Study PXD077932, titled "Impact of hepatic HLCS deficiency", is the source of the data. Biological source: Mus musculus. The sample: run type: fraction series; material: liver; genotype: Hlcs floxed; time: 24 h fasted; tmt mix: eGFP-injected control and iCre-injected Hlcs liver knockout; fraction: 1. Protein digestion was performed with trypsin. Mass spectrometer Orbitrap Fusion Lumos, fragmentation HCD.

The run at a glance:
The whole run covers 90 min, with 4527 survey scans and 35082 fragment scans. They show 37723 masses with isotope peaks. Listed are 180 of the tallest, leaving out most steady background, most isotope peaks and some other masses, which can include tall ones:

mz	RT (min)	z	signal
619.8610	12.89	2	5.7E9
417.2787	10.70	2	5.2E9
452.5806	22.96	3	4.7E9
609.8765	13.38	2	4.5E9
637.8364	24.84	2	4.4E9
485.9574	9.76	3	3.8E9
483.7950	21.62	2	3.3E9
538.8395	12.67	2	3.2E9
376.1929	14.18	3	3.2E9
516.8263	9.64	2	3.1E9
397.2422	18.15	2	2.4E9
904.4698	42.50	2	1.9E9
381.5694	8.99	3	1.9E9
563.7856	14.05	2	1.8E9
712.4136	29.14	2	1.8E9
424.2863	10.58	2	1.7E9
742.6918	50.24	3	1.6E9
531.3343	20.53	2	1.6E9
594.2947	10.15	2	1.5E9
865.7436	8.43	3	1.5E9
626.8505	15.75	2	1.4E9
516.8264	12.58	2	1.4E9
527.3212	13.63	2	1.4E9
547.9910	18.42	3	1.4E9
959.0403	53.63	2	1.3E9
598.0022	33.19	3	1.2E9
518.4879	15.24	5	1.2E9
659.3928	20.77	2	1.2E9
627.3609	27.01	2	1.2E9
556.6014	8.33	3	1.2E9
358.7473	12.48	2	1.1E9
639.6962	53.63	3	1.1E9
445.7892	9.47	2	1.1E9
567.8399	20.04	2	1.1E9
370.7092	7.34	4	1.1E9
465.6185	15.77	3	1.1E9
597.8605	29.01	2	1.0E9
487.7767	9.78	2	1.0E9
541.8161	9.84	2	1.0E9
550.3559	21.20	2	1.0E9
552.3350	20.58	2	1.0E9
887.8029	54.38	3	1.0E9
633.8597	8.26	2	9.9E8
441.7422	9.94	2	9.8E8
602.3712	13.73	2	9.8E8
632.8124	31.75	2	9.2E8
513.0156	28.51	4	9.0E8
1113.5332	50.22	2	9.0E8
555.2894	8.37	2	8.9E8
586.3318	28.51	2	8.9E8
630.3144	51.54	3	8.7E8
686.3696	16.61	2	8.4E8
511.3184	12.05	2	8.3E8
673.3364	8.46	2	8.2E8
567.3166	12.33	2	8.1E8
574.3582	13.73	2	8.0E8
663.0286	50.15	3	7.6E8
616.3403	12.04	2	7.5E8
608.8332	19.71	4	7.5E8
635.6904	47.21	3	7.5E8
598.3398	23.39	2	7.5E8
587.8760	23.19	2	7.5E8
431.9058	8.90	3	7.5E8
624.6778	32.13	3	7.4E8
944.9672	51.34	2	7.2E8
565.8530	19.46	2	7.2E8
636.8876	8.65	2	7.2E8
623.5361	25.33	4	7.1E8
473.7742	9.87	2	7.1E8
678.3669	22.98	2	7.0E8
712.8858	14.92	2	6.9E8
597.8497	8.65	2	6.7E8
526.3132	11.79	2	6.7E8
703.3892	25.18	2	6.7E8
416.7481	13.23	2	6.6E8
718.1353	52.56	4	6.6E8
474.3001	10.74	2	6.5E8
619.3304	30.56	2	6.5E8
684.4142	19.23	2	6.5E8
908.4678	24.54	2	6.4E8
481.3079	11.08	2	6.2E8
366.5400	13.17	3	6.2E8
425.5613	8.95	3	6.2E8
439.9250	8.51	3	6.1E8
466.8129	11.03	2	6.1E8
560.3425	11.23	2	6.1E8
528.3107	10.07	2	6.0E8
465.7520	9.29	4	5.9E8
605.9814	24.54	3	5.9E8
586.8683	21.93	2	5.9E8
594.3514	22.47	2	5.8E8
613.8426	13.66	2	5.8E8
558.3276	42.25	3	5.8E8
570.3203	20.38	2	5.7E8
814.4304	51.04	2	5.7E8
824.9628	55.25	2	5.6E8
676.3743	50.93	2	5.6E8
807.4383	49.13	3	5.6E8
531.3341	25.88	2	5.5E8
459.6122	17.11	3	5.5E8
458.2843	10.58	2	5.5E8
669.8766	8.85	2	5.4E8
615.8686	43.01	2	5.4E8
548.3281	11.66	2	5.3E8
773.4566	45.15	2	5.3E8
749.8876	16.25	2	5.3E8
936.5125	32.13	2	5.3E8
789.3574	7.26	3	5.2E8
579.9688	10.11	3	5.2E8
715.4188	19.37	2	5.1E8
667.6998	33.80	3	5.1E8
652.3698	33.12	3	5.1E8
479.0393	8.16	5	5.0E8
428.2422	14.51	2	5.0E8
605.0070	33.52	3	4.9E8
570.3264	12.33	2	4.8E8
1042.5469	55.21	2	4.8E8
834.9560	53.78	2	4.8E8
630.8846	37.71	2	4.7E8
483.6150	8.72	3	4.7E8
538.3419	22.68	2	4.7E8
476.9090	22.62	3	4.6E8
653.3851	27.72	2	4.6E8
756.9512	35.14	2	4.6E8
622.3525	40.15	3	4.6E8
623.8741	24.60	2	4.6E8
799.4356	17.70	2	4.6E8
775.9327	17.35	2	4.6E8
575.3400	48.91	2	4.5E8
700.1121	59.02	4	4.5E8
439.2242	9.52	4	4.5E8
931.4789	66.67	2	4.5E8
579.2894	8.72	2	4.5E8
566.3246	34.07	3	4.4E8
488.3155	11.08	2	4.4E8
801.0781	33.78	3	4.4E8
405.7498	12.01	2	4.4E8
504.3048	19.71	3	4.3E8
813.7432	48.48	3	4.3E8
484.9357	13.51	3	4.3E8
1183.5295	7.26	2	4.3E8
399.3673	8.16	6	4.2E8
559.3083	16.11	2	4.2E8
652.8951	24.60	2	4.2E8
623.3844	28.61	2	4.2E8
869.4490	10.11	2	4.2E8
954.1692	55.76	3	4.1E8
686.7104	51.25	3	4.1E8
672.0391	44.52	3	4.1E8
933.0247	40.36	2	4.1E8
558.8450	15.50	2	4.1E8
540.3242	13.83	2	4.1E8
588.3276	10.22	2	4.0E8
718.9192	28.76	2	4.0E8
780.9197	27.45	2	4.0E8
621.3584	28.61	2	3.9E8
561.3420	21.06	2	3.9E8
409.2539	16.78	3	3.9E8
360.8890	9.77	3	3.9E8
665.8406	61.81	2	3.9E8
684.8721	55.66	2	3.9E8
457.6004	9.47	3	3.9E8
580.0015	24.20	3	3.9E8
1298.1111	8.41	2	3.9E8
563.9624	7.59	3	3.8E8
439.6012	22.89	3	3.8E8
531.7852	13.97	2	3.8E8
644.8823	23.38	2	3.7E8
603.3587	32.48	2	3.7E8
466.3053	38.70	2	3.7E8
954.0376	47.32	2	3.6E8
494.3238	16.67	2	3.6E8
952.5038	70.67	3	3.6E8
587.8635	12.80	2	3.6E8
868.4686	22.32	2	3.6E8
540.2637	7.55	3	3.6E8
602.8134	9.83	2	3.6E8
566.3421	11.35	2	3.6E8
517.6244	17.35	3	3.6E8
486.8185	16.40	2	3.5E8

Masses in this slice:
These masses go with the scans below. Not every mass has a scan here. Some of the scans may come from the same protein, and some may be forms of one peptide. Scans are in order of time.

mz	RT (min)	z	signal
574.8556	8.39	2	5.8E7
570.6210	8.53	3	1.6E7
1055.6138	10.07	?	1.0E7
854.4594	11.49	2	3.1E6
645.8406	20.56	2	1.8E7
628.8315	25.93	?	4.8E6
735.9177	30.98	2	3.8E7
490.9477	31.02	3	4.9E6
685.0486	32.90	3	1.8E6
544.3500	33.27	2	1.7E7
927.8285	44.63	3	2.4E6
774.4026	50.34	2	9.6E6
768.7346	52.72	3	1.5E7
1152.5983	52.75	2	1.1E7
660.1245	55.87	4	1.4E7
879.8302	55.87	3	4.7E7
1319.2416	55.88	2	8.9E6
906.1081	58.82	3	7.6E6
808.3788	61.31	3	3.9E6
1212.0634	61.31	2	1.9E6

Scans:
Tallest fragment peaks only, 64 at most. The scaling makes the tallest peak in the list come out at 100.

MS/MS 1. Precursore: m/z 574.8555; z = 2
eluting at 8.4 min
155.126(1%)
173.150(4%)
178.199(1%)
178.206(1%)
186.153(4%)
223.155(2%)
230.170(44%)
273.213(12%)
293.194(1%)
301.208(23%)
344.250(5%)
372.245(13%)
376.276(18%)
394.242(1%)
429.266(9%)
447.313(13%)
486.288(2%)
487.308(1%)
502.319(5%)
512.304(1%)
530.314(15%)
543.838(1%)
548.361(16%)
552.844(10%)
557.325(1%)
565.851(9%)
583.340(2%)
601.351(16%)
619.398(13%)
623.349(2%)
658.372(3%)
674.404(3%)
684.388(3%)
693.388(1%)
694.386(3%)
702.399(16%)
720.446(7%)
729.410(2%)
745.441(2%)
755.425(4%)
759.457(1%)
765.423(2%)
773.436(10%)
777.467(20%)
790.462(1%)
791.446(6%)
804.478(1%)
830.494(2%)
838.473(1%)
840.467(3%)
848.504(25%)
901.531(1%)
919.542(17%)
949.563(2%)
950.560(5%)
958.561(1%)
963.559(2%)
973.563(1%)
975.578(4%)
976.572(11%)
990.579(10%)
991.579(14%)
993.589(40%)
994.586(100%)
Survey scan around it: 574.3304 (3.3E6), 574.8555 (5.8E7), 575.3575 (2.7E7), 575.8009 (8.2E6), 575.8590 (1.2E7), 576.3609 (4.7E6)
Marked peaks:
  376.276 y1 +K[TMT6plex]
  447.313 y2 +A
  548.361 y3 +T
  619.398 y4 +A
  720.446 y5 +T
  777.467 y6 +G
  848.504 y7 +A
  301.208 b1 +[TMT6plex]-A
  372.245 b2 +A
  429.266 b3 +G
  530.314 b4 +T
  601.351 b5 +A
  702.399 b6 +T
  773.436 b7 +A
  759.457 y6-H2O
  830.494 y7-H2O
  512.304 b4-H2O
  583.340 b5-H2O
  684.388 b6-H2O
  755.425 b7-H2O
  273.213 a1
  344.250 a2
  502.319 a4
  674.404 a6
  745.441 a7
  565.851 p-H2O++
  230.170 cleaved tag
Rank 1: [TMT6plex]-AAGTATAK[TMT6plex] [firm]
From: Histone H1.4 (H1-4, P43274)

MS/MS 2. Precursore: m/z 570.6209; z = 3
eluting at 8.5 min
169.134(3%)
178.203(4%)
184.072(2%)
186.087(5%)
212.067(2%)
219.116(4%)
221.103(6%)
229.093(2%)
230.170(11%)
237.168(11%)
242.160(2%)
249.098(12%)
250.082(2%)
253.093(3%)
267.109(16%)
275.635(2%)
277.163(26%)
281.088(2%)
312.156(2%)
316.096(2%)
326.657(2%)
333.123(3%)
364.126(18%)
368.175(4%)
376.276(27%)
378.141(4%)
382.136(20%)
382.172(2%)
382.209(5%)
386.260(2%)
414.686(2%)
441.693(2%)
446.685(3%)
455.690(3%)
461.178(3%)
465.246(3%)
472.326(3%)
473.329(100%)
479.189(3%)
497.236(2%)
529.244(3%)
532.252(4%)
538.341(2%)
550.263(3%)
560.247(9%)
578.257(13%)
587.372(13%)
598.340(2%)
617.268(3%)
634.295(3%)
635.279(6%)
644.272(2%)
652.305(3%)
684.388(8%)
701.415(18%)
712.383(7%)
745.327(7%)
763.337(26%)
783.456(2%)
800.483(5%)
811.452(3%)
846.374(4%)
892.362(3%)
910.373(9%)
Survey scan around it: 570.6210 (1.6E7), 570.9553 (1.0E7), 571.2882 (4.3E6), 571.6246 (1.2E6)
Marked peaks:
  376.276 y1 +K[TMT6plex]
  473.329 y2 +P
  237.168 y2++
  587.372 y3 +N
  701.415 y4 +N
  800.483 y5 +V
  267.109 b2 +EH
  382.136 b3 +D
  479.189 b4 +P
  578.257 b5 +V
  635.279 b6 +G
  763.337 b7 +Q
  382.172 b7++
  910.373 b8 +M[Oxidation]
  455.690 b8++
  684.388 y4-NH3
  783.456 y5-NH3
  249.098 b2-H2O
  364.126 b3-H2O
  461.178 b4-H2O
  560.247 b5-H2O
  617.268 b6-H2O
  745.327 b7-H2O
  846.374 b8-CH4SO
  892.362 b8-H2O
  446.685 b8-H2O++
  550.263 a5
  186.087 internal-GQ
  229.093 internal-NN
  253.093 internal-HD
  312.156 internal-DPV
  333.123 internal-GQM[Oxidation]
  382.209 internal-PVGQ
  529.244 internal-PVGQM[Oxidation]
  230.170 cleaved tag
Rank 1: EHDPVGQM[Oxidation]VNNPK[TMT6plex] [firm]
From: Exportin-2 (Cse1l, Q9ERK4)

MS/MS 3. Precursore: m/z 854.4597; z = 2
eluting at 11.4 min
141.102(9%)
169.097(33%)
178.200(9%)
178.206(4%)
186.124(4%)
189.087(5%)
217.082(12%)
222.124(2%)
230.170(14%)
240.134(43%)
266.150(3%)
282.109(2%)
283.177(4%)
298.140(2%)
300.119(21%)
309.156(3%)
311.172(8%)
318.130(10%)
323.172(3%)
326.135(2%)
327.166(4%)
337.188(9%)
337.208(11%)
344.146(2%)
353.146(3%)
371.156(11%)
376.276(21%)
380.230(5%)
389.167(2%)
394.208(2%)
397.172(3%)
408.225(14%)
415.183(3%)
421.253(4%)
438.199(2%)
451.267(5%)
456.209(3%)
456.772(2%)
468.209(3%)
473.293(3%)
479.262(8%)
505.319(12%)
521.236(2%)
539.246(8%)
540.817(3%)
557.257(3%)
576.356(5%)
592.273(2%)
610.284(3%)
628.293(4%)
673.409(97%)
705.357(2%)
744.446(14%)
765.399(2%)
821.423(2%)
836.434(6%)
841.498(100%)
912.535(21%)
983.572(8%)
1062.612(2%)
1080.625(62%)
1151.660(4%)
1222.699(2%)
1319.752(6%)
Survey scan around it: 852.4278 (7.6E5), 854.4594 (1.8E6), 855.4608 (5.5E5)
Marked peaks:
  376.276 y1 +K[TMT6plex]
  505.319 y2 +E
  576.356 y3 +A
  673.409 y4 +P
  744.446 y5 +A
  841.498 y6 +P
  912.535 y7 +A
  983.572 y8 +A
  1080.625 y9 +P
  540.817 y9++
  1151.660 y10 +A
  1222.699 y11 +A
  1319.752 y12 +P
  217.082 b2 +SE
  318.130 b3 +T
  389.167 b4 +A
  557.257 b6 +PA
  628.293 b7 +A
  1062.612 y9-H2O
  300.119 b3-H2O
  371.156 b4-H2O
  468.209 b5-H2O
  539.246 b6-H2O
  610.284 b7-H2O
  189.087 a2
  141.102 internal-AP-CO
  169.097 internal-AP
  240.134 internal-APA
  266.150 internal-PAP
  298.140 internal-PAE
  311.172 internal-APAA
  337.188 internal-PAAP
  408.225 internal-PAAPA
  479.262 internal-PAAPAA
  230.170 cleaved tag
Rank 1: SETAPAAPAAPAPAEK[TMT6plex] [firm]
From: Histone H1.4 (H1-4, P43274)

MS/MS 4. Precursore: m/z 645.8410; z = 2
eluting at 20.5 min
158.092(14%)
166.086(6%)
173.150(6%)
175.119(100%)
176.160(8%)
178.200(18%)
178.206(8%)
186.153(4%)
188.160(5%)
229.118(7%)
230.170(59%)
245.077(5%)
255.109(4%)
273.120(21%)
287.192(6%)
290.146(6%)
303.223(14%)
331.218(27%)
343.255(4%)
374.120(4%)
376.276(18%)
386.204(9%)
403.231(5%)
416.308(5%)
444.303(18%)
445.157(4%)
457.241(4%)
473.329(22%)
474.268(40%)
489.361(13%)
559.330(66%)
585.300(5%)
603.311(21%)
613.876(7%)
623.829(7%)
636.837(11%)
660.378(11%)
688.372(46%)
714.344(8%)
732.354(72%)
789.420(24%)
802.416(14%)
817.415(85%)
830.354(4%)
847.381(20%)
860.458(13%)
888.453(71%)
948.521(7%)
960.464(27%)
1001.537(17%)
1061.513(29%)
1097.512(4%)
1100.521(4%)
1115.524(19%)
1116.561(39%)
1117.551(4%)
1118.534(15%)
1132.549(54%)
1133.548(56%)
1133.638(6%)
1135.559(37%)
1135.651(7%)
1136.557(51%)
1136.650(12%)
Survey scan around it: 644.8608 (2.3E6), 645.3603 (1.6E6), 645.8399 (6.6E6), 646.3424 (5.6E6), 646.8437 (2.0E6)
Marked peaks:
  175.119 y1 +R
  290.146 y2 +D
  403.231 y3 +L
  474.268 y4 +A
  603.311 y5 +E
  732.354 y6 +E
  847.381 y7 +D
  960.464 y8 +L
  331.218 b1 +[TMT6plex]-T
  444.303 b2 +L
  559.330 b3 +D
  688.372 b4 +E
  817.415 b5 +E
  888.453 b6 +A
  1001.537 b7 +L
  1116.561 b8 +D
  158.092 y1-NH3
  273.120 y2-NH3
  386.204 y3-NH3
  457.241 y4-NH3
  585.300 y5-H2O
  714.344 y6-H2O
  830.354 y7-NH3
  303.223 a1
  416.308 a2
  660.378 a4
  789.420 a5
  860.458 a6
  636.837 p-H2O++
  229.118 internal-LD
  245.077 internal-DE
  374.120 internal-DEE
  445.157 internal-DEEA
  230.170 cleaved tag
Rank 1: [TMT6plex]-TLDEEALDR [firm]
From: Sulfotransferase 1B1 (Sult1b1, Q9QWG7)

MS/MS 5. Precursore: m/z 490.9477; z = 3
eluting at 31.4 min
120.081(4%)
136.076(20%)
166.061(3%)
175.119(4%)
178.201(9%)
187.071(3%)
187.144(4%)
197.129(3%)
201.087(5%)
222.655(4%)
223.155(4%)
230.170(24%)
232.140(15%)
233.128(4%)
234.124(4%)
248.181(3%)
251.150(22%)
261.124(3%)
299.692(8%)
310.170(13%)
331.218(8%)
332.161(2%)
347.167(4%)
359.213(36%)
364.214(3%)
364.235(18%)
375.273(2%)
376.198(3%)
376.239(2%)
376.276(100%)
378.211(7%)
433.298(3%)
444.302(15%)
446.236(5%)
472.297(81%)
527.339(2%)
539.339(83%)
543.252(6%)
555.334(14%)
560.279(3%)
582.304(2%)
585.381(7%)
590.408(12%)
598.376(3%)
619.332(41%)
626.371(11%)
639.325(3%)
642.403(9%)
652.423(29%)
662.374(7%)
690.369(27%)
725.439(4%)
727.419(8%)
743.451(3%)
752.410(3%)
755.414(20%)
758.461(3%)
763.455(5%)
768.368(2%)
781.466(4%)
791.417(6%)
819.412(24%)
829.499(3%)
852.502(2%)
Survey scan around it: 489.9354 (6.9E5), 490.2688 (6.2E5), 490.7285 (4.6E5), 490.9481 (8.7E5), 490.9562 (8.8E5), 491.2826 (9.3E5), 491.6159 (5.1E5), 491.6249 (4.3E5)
Marked peaks:
  376.276 y1 +K[TMT6plex]
  539.339 y2 +Y
  652.423 y3 +I
  781.466 y4 +E
  852.502 y5 +A
  359.213 b1 +[TMT6plex]-E
  472.297 b2 +I
  619.332 b3 +M[Oxidation]
  690.369 b4 +A
  819.412 b5 +E
  763.455 y4-H2O
  555.334 b3-CH4SO
  626.371 b4-CH4SO
  755.414 b5-CH4SO
  331.218 a1
  444.302 a2
  662.374 a4
  791.417 a5
  201.087 internal-AE
  136.076 immonium Y
  230.170 cleaved tag
Rank 1: [TMT6plex]-EIM[Oxidation]AEIYK[TMT6plex] [firm]
From: Cathepsin B (Ctsb, P10605)

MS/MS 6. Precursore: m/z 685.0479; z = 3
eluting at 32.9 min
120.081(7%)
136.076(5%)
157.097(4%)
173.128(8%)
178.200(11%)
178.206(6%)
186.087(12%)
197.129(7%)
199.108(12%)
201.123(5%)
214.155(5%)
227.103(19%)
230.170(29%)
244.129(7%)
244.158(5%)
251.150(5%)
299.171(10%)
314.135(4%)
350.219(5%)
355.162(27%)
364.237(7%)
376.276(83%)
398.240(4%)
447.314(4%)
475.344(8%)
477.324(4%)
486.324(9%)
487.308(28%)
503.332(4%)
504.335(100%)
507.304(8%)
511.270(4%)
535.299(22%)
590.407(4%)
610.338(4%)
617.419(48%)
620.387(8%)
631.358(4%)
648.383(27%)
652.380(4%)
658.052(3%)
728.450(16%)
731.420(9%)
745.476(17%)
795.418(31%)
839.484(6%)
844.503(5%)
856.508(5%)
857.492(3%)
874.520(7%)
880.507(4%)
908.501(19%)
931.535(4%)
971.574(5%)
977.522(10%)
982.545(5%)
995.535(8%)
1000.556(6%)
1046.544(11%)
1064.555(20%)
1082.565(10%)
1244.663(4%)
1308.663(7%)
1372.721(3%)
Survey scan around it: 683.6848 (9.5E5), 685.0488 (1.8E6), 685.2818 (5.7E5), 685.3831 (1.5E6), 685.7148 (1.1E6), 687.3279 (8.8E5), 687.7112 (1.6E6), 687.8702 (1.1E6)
Marked peaks:
  376.276 y1 +K[TMT6plex]
  504.335 y2 +Q
  617.419 y3 +I
  745.476 y4 +Q
  874.520 y5 +E
  971.574 y6 +P
  186.087 b2 +AN
  299.171 b3 +I
  398.240 b4 +V
  535.299 b5 +H
  648.383 b6 +L
  795.418 b7 +M[Oxidation]
  908.501 b8 +L
  995.535 b9 +S
  1082.565 b10 +S
  1308.663 b12 +PE
  486.324 y2-H2O
  487.308 y2-NH3
  244.158 y2-NH3++
  728.450 y4-NH3
  856.508 y5-H2O
  857.492 y5-NH3
  982.545 y15-H2O++
  631.358 b6-NH3
  731.420 b7-CH4SO
  844.503 b8-CH4SO
  931.535 b9-CH4SO
  977.522 b9-H2O
  1064.555 b10-H2O
  1244.663 b12-CH4SO
  1372.721 b13-CH4SO
  507.304 a5
  620.387 a6
  880.507 a8
  173.128 internal-LS-CO
  199.108 internal-PE-CO
  201.123 internal-LS
  227.103 internal-PE
  251.150 internal-HL
  314.135 internal-SPE
  350.219 internal-IVH
  355.162 internal-PEQ
  511.270 internal-HLM[Oxidation]L
  230.170 cleaved tag
Rank 1: ANIVHLM[Oxidation]LSSPEQIQK[TMT6plex] [firm]
From: Exportin-2 (Cse1l, Q9ERK4)

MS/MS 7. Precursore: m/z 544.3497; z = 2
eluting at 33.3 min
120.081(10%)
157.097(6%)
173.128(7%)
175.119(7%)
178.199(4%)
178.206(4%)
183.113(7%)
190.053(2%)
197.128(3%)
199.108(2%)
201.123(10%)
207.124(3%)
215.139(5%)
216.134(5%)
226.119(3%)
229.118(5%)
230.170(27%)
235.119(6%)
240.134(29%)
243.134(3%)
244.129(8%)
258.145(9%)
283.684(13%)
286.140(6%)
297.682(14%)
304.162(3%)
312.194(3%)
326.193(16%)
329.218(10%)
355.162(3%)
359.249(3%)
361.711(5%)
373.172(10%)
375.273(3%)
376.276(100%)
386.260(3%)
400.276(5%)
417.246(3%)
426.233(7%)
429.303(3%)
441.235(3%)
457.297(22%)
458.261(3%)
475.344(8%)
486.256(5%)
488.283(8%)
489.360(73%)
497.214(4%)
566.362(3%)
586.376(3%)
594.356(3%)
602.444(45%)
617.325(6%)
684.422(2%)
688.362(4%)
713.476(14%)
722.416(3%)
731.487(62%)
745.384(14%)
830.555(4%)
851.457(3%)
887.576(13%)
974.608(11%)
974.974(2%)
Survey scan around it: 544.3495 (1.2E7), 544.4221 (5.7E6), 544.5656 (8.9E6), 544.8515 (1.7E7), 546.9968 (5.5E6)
Marked peaks:
  376.276 y1 +K[TMT6plex]
  489.360 y2 +L
  602.444 y3 +L
  731.487 y4 +E
  830.555 y5 +V
  887.576 y6 +G
  974.608 y7 +S
  201.123 b2 +IS
  258.145 b3 +G
  486.256 b5 +VE
  359.249 y1-NH3
  713.476 y4-H2O
  183.113 b2-H2O
  240.134 b3-H2O
  173.128 a2
  458.261 a5
  157.097 internal-GV
  215.139 internal-EL-CO
  226.119 internal-SGV-H2O
  229.118 internal-VE
  243.134 internal-EL
  244.129 internal-SGV
  286.140 internal-GVE
  373.172 internal-SGVE
  230.170 cleaved tag
Rank 1: ISGVELLK[TMT6plex] [firm]
From: Sulfotransferase 1B1 (Sult1b1, Q9QWG7)

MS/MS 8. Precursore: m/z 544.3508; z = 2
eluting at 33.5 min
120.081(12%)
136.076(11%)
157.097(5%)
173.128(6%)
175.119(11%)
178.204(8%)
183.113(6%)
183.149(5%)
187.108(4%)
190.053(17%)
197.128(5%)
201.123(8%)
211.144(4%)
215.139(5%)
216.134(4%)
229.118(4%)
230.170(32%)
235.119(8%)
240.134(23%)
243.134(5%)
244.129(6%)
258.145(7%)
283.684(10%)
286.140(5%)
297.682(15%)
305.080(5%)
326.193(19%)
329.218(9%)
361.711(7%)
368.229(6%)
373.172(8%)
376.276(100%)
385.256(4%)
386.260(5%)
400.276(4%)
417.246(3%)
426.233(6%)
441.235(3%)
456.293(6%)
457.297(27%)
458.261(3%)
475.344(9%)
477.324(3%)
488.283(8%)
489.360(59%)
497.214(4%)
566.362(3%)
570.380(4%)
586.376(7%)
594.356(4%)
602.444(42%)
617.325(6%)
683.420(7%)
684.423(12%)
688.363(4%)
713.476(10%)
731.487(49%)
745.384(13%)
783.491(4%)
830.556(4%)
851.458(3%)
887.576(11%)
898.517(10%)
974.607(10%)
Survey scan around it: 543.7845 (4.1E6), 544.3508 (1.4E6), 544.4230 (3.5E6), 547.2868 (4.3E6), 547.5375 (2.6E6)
The same precursor as scan 7 and at about the same time. Recurring here: scan 7's b3, y1, y2, y3, y4, y5, y6 and y7.
Marked peaks:
  376.276 y1 +K[TMT6plex]
  489.360 y2 +L
  602.444 y3 +L
  731.487 y4 +E
  830.556 y5 +V
  887.576 y6 +G
  974.607 y7 +S
  201.123 b2 +IS
  258.145 b3 +G
  713.476 y4-H2O
  183.113 b2-H2O
  240.134 b3-H2O
  173.128 a2
  157.097 internal-GV
  215.139 internal-EL-CO
  229.118 internal-VE
  243.134 internal-EL
  244.129 internal-SGV
  286.140 internal-GVE
  373.172 internal-SGVE
  230.170 cleaved tag
Rank 1: ISGVELLK[TMT6plex] [firm]
From: Sulfotransferase 1B1 (Sult1b1, Q9QWG7)

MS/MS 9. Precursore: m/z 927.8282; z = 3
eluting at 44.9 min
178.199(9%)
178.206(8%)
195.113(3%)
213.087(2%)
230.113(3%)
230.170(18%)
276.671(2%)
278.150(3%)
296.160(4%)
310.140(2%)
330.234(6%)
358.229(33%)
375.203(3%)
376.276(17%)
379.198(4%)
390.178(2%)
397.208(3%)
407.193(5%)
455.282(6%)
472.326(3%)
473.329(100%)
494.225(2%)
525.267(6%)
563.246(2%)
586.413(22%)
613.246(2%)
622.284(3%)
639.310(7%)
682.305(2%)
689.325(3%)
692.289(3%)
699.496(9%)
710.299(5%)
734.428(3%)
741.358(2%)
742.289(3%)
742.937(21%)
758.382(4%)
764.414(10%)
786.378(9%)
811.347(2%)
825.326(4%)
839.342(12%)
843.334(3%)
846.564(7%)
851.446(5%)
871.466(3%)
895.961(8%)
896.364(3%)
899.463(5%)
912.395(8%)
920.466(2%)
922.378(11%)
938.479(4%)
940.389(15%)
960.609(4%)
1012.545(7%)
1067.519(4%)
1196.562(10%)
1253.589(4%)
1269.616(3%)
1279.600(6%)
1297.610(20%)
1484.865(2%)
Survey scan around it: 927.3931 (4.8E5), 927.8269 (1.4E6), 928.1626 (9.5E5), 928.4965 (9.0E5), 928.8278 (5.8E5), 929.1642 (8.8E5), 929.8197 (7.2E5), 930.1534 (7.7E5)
Marked peaks:
  376.276 y1 +K[TMT6plex]
  473.329 y2 +P
  586.413 y3 +I
  699.496 y4 +I
  846.564 y5 +F
  960.609 y6 +N
  1484.865 y11
  742.937 y11++
  358.229 b1 +[TMT6plex]-Q
  455.282 b2 +P
  764.414 b5 +PPD
  851.446 b6 +S
  938.479 b7 +S
  1067.519 b8 +E
  1196.562 b9 +E
  1297.610 b10 +T
  734.428 y11-NH3++
  920.466 b7-H2O
  1279.600 b10-H2O
  330.234 a1
  1269.616 a10
  195.113 internal-PP
  213.087 internal-PD
  230.113 internal-TQ
  278.150 internal-TPP-H2O
  296.160 internal-TPP
  310.140 internal-PPD
  375.203 internal-NFI
  390.178 internal-QNF
  397.208 internal-TPPT
  407.193 internal-PPPD
  494.225 internal-PPPDS
  525.267 internal-PPTTQ
  613.246 internal-PPDSSE
  639.310 internal-PPTTQN
  689.325 internal-PTTQNF
  230.170 cleaved tag
Rank 1: [TMT6plex]-QPPPDSSEETPPTTQNFIIPK[TMT6plex] [firm]
From: Serine/threonine-protein phosphatase 2A activator (Ptpa, P58389)

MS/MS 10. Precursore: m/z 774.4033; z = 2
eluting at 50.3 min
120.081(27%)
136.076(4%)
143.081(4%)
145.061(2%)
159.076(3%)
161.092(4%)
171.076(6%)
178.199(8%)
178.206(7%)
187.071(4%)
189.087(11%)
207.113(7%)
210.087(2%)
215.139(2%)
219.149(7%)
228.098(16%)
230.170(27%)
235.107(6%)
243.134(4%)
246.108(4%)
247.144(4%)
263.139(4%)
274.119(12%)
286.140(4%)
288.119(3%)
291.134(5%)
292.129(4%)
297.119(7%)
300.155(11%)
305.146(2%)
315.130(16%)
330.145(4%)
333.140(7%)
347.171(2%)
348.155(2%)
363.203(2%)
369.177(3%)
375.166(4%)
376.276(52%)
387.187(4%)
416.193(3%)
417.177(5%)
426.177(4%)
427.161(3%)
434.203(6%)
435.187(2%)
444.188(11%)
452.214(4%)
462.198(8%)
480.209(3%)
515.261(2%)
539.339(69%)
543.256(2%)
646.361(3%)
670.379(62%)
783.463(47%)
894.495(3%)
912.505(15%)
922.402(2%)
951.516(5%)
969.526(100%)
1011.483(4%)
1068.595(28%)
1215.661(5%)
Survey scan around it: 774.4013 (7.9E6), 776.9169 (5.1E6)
Marked peaks:
  376.276 y1 +K[TMT6plex]
  539.339 y2 +Y
  670.379 y3 +M
  783.463 y4 +L
  912.505 y5 +E
  969.526 y6 +G
  1068.595 y7 +V
  1215.661 y8 +F
  189.087 b2 +ST
  246.108 b3 +G
  333.140 b4 +S
  480.209 b5 +F
  894.495 y5-H2O
  951.516 y6-H2O
  171.076 b2-H2O
  228.098 b3-H2O
  315.130 b4-H2O
  462.198 b5-H2O
  161.092 a2
  305.146 a4
  452.214 a5
  145.061 internal-GS
  159.076 internal-TG
  187.071 internal-GE
  207.113 internal-SF-CO
  215.139 internal-EL-CO
  219.149 internal-FV-CO
  235.107 internal-SF
  243.134 internal-EL
  247.144 internal-FV
  274.119 internal-GSF-H2O
  286.140 internal-VGE
  292.129 internal-GSF
  300.155 internal-GEL
  120.081 immonium F
  136.076 immonium Y
  230.170 cleaved tag
Rank 1: STGSFVGELMYK[TMT6plex] [firm]
From: Electrogenic aspartate/glutamate antiporter SLC25A13, mitochondrial (Slc25a13, Q9QXX4)

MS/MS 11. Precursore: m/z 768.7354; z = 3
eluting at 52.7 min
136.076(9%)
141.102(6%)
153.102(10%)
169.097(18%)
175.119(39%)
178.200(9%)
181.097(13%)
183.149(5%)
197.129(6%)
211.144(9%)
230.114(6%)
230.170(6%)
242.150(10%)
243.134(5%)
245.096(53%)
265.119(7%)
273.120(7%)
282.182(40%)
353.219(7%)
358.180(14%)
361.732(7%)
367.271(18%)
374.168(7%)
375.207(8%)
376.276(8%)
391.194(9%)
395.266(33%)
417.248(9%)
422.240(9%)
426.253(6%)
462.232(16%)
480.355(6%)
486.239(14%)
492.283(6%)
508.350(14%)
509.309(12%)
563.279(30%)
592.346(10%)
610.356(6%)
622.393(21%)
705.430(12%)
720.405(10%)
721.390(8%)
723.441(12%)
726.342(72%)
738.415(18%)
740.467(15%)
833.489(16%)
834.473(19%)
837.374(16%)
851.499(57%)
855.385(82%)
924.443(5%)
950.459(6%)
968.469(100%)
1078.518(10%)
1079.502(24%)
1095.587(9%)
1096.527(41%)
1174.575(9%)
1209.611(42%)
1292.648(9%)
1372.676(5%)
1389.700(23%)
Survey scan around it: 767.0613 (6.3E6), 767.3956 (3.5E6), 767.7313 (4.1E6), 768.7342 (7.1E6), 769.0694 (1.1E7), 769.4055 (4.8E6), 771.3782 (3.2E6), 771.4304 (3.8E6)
Marked peaks:
  175.119 y1 +R
  391.194 y3 +TD
  462.232 y4 +A
  563.279 y5 +T
  726.342 y6 +Y
  855.385 y7 +E
  968.469 y8 +L
  1096.527 y9 +Q
  1209.611 y10 +L
  211.144 b2 +IP
  282.182 b3 +A
  395.266 b4 +L
  508.350 b5 +L
  622.393 b6 +N
  723.441 b7 +T
  851.499 b8 +Q
  1095.587 b10 +PM[Oxidation]
  273.120 y2-NH3
  374.168 y3-NH3
  837.374 y7-H2O
  950.459 y8-H2O
  1078.518 y9-H2O
  1079.502 y9-NH3
  1292.648 y11-CH4SO
  1389.700 y12-CH4SO
  705.430 b7-H2O
  833.489 b8-H2O
  834.473 b8-NH3
  183.149 a2
  367.271 a4
  480.355 a5
  141.102 internal-PA-CO
  169.097 internal-PA
  230.114 internal-TQ
  242.150 internal-LQ
  243.134 internal-LE
  245.096 internal-PM[Oxidation]
  265.119 internal-YT
  358.180 internal-PM[Oxidation]L
  486.239 internal-QPM[Oxidation]L
  509.309 internal-PALLN
  610.356 internal-PALLNT
  136.076 immonium Y
Rank 1: IPALLNTQPM[Oxidation]LQLEYTATDR [good] or IPALLNTQP[Oxidation]MLQLEYTATDR [speculative]
The peaks do not settle the modification site.
From: Fatty acid synthase (Fasn, P19096)

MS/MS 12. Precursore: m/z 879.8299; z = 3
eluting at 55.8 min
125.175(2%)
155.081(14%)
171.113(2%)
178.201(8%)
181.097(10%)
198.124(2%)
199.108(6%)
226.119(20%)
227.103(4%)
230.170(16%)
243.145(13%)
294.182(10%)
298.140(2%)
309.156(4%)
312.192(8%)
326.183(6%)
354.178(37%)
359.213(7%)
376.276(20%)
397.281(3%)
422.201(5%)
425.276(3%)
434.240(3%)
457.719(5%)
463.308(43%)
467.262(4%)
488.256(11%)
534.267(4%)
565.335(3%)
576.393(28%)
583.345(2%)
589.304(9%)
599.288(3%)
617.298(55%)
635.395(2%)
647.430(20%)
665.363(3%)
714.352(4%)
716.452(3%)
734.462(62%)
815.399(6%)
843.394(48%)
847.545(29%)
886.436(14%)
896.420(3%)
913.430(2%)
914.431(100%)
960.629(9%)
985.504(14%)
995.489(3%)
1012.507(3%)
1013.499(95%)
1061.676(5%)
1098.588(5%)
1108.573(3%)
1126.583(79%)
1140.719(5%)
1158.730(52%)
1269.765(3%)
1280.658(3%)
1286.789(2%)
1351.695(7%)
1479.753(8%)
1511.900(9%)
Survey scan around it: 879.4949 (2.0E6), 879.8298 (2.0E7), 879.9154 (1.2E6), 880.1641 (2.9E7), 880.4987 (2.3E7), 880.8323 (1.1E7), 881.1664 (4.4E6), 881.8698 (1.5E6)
Marked peaks:
  376.276 y1 +K[TMT6plex]
  463.308 y2 +S
  576.393 y3 +I
  647.430 y4 +A
  734.462 y5 +S
  847.545 y6 +I
  960.629 y7 +L
  1061.676 y8 +T
  1158.730 y9 +P
  1286.789 y10 +Q
  1511.900 y13 +PGA
  359.213 b1 +[TMT6plex]-E
  488.256 b2 +E
  617.298 b3 +E
  714.352 b4 +P
  843.394 b5 +E
  914.431 b6 +A
  1013.499 b7 +V
  1126.583 b8 +L
  1280.658 b10 +PG
  1351.695 b11 +A
  1479.753 b12 +Q
  716.452 y5-H2O
  1140.719 y9-H2O
  1269.765 y10-NH3
  599.288 b3-H2O
  896.420 b6-H2O
  995.489 b7-H2O
  1108.573 b8-H2O
  589.304 a3
  815.399 a5
  886.436 a6
  985.504 a7
  1098.588 a8
  155.081 internal-PG
  171.113 internal-AV
  181.097 internal-PT-H2O
  198.124 internal-QP-CO
  199.108 internal-PT
  226.119 internal-QP
  227.103 internal-EP
  294.182 internal-PTL-H2O
  298.140 internal-PEA
  312.192 internal-PTL
  354.178 internal-PGAQ
  425.276 internal-PTLI
  583.345 internal-PTLISA
  230.170 cleaved tag
Rank 1: [TMT6plex]-EEEPEAVLPGAQPTLISAISK[TMT6plex] [firm]
From: Fatty acid synthase (Fasn, P19096)

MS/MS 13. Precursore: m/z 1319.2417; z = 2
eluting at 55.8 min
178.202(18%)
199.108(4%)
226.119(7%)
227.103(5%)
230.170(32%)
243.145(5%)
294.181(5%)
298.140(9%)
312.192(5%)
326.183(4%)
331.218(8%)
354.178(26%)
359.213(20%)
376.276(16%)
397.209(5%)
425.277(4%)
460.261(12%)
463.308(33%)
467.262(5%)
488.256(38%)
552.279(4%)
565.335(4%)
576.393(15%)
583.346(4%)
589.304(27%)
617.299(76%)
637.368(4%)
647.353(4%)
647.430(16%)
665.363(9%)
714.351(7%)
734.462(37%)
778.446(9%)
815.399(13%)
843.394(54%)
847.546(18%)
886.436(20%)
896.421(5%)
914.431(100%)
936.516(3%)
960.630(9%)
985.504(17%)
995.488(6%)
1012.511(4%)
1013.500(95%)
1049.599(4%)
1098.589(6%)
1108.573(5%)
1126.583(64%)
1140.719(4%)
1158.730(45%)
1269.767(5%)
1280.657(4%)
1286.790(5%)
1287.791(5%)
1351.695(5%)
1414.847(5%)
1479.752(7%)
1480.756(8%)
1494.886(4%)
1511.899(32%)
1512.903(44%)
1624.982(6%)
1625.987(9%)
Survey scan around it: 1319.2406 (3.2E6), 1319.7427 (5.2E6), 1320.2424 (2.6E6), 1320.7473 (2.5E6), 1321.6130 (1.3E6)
Same neutral mass as scan 12, at another charge and at about the same time. Recurring here: scan 12's y3, y4, y5, y6, y7, y9, y10 and y13.
Marked peaks:
  376.276 y1 +K[TMT6plex]
  463.308 y2 +S
  576.393 y3 +I
  647.430 y4 +A
  734.462 y5 +S
  847.546 y6 +I
  960.630 y7 +L
  1158.730 y9 +PT
  1286.790 y10 +Q
  1414.847 y12 +GA
  1511.899 y13 +P
  1624.982 y14 +L
  359.213 b1 +[TMT6plex]-E
  488.256 b2 +E
  617.299 b3 +E
  714.351 b4 +P
  843.394 b5 +E
  914.431 b6 +A
  1013.500 b7 +V
  1126.583 b8 +L
  1280.657 b10 +PG
  1351.695 b11 +A
  1479.752 b12 +Q
  1140.719 y9-H2O
  1269.767 y10-NH3
  1494.886 y13-NH3
  896.421 b6-H2O
  995.488 b7-H2O
  1108.573 b8-H2O
  331.218 a1
  460.261 a2
  589.304 a3
  815.399 a5
  886.436 a6
  985.504 a7
  1098.589 a8
  199.108 internal-PT
  226.119 internal-QP
  227.103 internal-EP
  294.181 internal-PTL-H2O
  298.140 internal-PEA
  312.192 internal-PTL
  354.178 internal-PGAQ
  397.209 internal-PEAV
  425.277 internal-PTLI
  552.279 internal-PGAQPT
  583.346 internal-PTLISA
  230.170 cleaved tag
  1287.791 y10 isotope
  1480.756 b12 isotope
  1512.903 y13 isotope
  1625.987 y14 isotope
Rank 1: [TMT6plex]-EEEPEAVLPGAQPTLISAISK[TMT6plex] [firm]
From: Fatty acid synthase (Fasn, P19096)

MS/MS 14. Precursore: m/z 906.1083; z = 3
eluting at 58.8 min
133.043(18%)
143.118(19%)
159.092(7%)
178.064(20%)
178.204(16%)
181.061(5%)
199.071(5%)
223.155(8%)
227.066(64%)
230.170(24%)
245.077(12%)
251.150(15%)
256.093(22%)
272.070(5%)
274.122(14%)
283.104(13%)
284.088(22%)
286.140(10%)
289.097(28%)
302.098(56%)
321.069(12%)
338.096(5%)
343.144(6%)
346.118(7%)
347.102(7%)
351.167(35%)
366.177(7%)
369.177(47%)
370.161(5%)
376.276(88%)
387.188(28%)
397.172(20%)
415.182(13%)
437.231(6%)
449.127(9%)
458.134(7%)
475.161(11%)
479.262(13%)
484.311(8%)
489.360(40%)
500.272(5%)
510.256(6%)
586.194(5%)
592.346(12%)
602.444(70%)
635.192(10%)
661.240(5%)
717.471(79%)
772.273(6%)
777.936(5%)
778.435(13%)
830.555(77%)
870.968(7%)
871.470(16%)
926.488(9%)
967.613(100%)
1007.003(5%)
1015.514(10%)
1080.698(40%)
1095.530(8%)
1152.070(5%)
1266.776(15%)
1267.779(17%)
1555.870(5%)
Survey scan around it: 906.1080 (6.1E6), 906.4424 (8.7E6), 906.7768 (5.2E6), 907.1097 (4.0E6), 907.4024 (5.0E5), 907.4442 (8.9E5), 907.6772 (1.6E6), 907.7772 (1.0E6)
Marked peaks:
  376.276 y1 +K[TMT6plex]
  489.360 y2 +I
  602.444 y3 +L
  717.471 y4 +D
  830.555 y5 +L
  967.613 y6 +H
  484.311 y6++
  1080.698 y7 +L
  1266.776 y8 +W
  777.936 y10++ +C[Carbamidomethyl]Q
  870.968 y12++ +GE
  245.077 b2 +ED
  302.098 b3 +G
  415.182 b4 +I
  926.488 y13-NH3++
  227.066 b2-H2O
  284.088 b3-H2O
  397.172 b4-H2O
  510.256 b5-H2O
  387.188 a4
  223.155 internal-LH-CO
  251.150 internal-LH
  274.122 internal-LC[Carbamidomethyl]
  286.140 internal-DGI
  289.097 internal-C[Carbamidomethyl]Q
  321.069 internal-C[Carbamidomethyl]C[Carbamidomethyl]
  346.118 internal-C[Carbamidomethyl]QG
  347.102 internal-GEC[Carbamidomethyl]
  366.177 internal-HLD
  437.231 internal-WLH
  449.127 internal-C[Carbamidomethyl]C[Carbamidomethyl]Q
  475.161 internal-C[Carbamidomethyl]QGE
  479.262 internal-LHLD
  133.043 immonium C(cam)
  159.092 immonium W
  230.170 cleaved tag
  1267.779 y8 isotope
Rank 1: EDGILC[Carbamidomethyl]C[Carbamidomethyl]QGEC[Carbamidomethyl]QWLHLDLIK[TMT6plex] [firm]
From: Spermidine synthase (Srm, Q64674)

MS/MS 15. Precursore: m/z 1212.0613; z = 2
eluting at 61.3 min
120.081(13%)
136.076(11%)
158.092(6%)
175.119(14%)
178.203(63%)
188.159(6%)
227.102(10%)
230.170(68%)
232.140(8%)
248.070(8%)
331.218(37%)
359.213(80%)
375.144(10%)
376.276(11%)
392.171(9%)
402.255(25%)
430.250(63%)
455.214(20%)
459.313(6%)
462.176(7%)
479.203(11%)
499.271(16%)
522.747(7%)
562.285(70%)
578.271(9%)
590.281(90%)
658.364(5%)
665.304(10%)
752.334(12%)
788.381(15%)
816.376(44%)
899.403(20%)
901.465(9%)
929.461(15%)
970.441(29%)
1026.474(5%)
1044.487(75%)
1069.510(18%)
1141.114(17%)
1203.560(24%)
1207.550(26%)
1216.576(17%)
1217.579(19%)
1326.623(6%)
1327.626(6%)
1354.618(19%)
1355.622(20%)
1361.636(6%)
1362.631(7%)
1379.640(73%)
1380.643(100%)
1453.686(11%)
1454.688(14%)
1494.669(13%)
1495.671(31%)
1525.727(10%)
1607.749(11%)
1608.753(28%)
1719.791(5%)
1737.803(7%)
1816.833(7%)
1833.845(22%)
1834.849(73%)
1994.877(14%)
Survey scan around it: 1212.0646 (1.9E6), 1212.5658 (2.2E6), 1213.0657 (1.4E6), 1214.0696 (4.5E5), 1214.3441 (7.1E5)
Marked peaks:
  175.119 y1 +R
  232.140 y2 +G
  392.171 y3 +C[Carbamidomethyl]
  479.203 y4 +S
  578.271 y5 +V
  665.304 y6 +S
  752.334 y7 +S
  899.403 y8 +F
  970.441 y9 +A
  1069.510 y10 +V
  1216.576 y11 +F
  1379.640 y12 +Y
  1494.669 y13 +D
  1607.749 y14 +L
  1833.845 y16 +PE
  359.213 b1 +[TMT6plex]-E
  430.250 b2 +A
  590.281 b3 +C[Carbamidomethyl]
  816.376 b5 +PE
  929.461 b6 +L
  1044.487 b7 +D
  1207.550 b8 +Y
  1354.618 b9 +F
  1453.686 b10 +V
  158.092 y1-NH3
  375.144 y3-NH3
  462.176 y4-NH3
  1361.636 y12-H2O
  1816.833 y16-NH3
  1026.474 b7-H2O
  331.218 a1
  402.255 a2
  562.285 a3
  788.381 a5
  901.465 a6
  1326.623 a9
  1203.560 p-NH3++
  227.102 internal-PE
  248.070 internal-SC[Carbamidomethyl]
  455.214 internal-PELD
  120.081 immonium F
  136.076 immonium Y
  230.170 cleaved tag
  1217.579 y11 isotope
  1327.626 a9 isotope
  1355.622 b9 isotope
  1362.631 y12-H2O isotope
  1380.643 y12 isotope
  1454.688 b10 isotope
Rank 1: [TMT6plex]-EAC[Carbamidomethyl]PELDYFVAFSSVSC[Carbamidomethyl]GR [firm]
From: Fatty acid synthase (Fasn, P19096)

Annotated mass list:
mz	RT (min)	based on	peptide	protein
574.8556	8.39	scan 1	[TMT6plex]-AAGTATAK[TMT6plex]	H1-4
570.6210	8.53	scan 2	EHDPVGQM[Oxidation]VNNPK[TMT6plex]	Cse1l
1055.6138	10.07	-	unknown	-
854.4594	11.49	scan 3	SETAPAAPAAPAPAEK[TMT6plex]	H1-4
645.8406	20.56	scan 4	[TMT6plex]-TLDEEALDR	Sult1b1
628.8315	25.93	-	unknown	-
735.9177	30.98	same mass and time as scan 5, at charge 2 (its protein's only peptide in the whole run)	[TMT6plex]-EIM[Oxidation]AEIYK[TMT6plex]	Ctsb (rests on one peptide)
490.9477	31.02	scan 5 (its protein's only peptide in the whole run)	[TMT6plex]-EIM[Oxidation]AEIYK[TMT6plex]	Ctsb (rests on one peptide)
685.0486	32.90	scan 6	ANIVHLM[Oxidation]LSSPEQIQK[TMT6plex]	Cse1l
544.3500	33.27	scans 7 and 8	ISGVELLK[TMT6plex]	Sult1b1
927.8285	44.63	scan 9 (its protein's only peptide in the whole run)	[TMT6plex]-QPPPDSSEETPPTTQNFIIPK[TMT6plex]	Ptpa (rests on one peptide)
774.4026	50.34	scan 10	STGSFVGELMYK[TMT6plex]	Slc25a13
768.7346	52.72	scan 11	IPALLNTQPM[Oxidation]LQLEYTATDR (site uncertain)	Fasn
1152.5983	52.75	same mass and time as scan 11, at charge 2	IPALLNTQPM[Oxidation]LQLEYTATDR (site uncertain)	Fasn
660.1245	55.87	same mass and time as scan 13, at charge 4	[TMT6plex]-EEEPEAVLPGAQPTLISAISK[TMT6plex]	Fasn
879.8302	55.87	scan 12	[TMT6plex]-EEEPEAVLPGAQPTLISAISK[TMT6plex]	Fasn
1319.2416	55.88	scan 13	[TMT6plex]-EEEPEAVLPGAQPTLISAISK[TMT6plex]	Fasn
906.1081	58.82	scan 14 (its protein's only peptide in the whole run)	EDGILC[Carbamidomethyl]C[Carbamidomethyl]QGEC[Carbamidomethyl]QWLHLDLIK[TMT6plex]	Srm (rests on one peptide)
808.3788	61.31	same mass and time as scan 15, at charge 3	[TMT6plex]-EAC[Carbamidomethyl]PELDYFVAFSSVSC[Carbamidomethyl]GR	Fasn
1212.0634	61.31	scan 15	[TMT6plex]-EAC[Carbamidomethyl]PELDYFVAFSSVSC[Carbamidomethyl]GR	Fasn

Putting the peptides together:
- Scans 1 and 3: 2 peptides of Histone H1.4 (H1-4, P43274). These scans cover residues 2-17 and 141-148 of its 219 residues.
- Scans 2 and 6: 2 peptides of Exportin-2 (Cse1l, Q9ERK4). These scans cover residues 94-109 and 913-925 of its 971 residues.
- Scans 4, 7 and 8: 2 peptides of Sulfotransferase 1B1 (Sult1b1, Q9QWG7). These scans cover residues 91-98 and 215-223 of its 299 residues.
- Scans 11, 12, 13 and 15: 3 peptides of Fatty acid synthase (Fasn, P19096). These scans cover residues 1251-1270, 1851-1871 and 2001-2019 of its 2504 residues.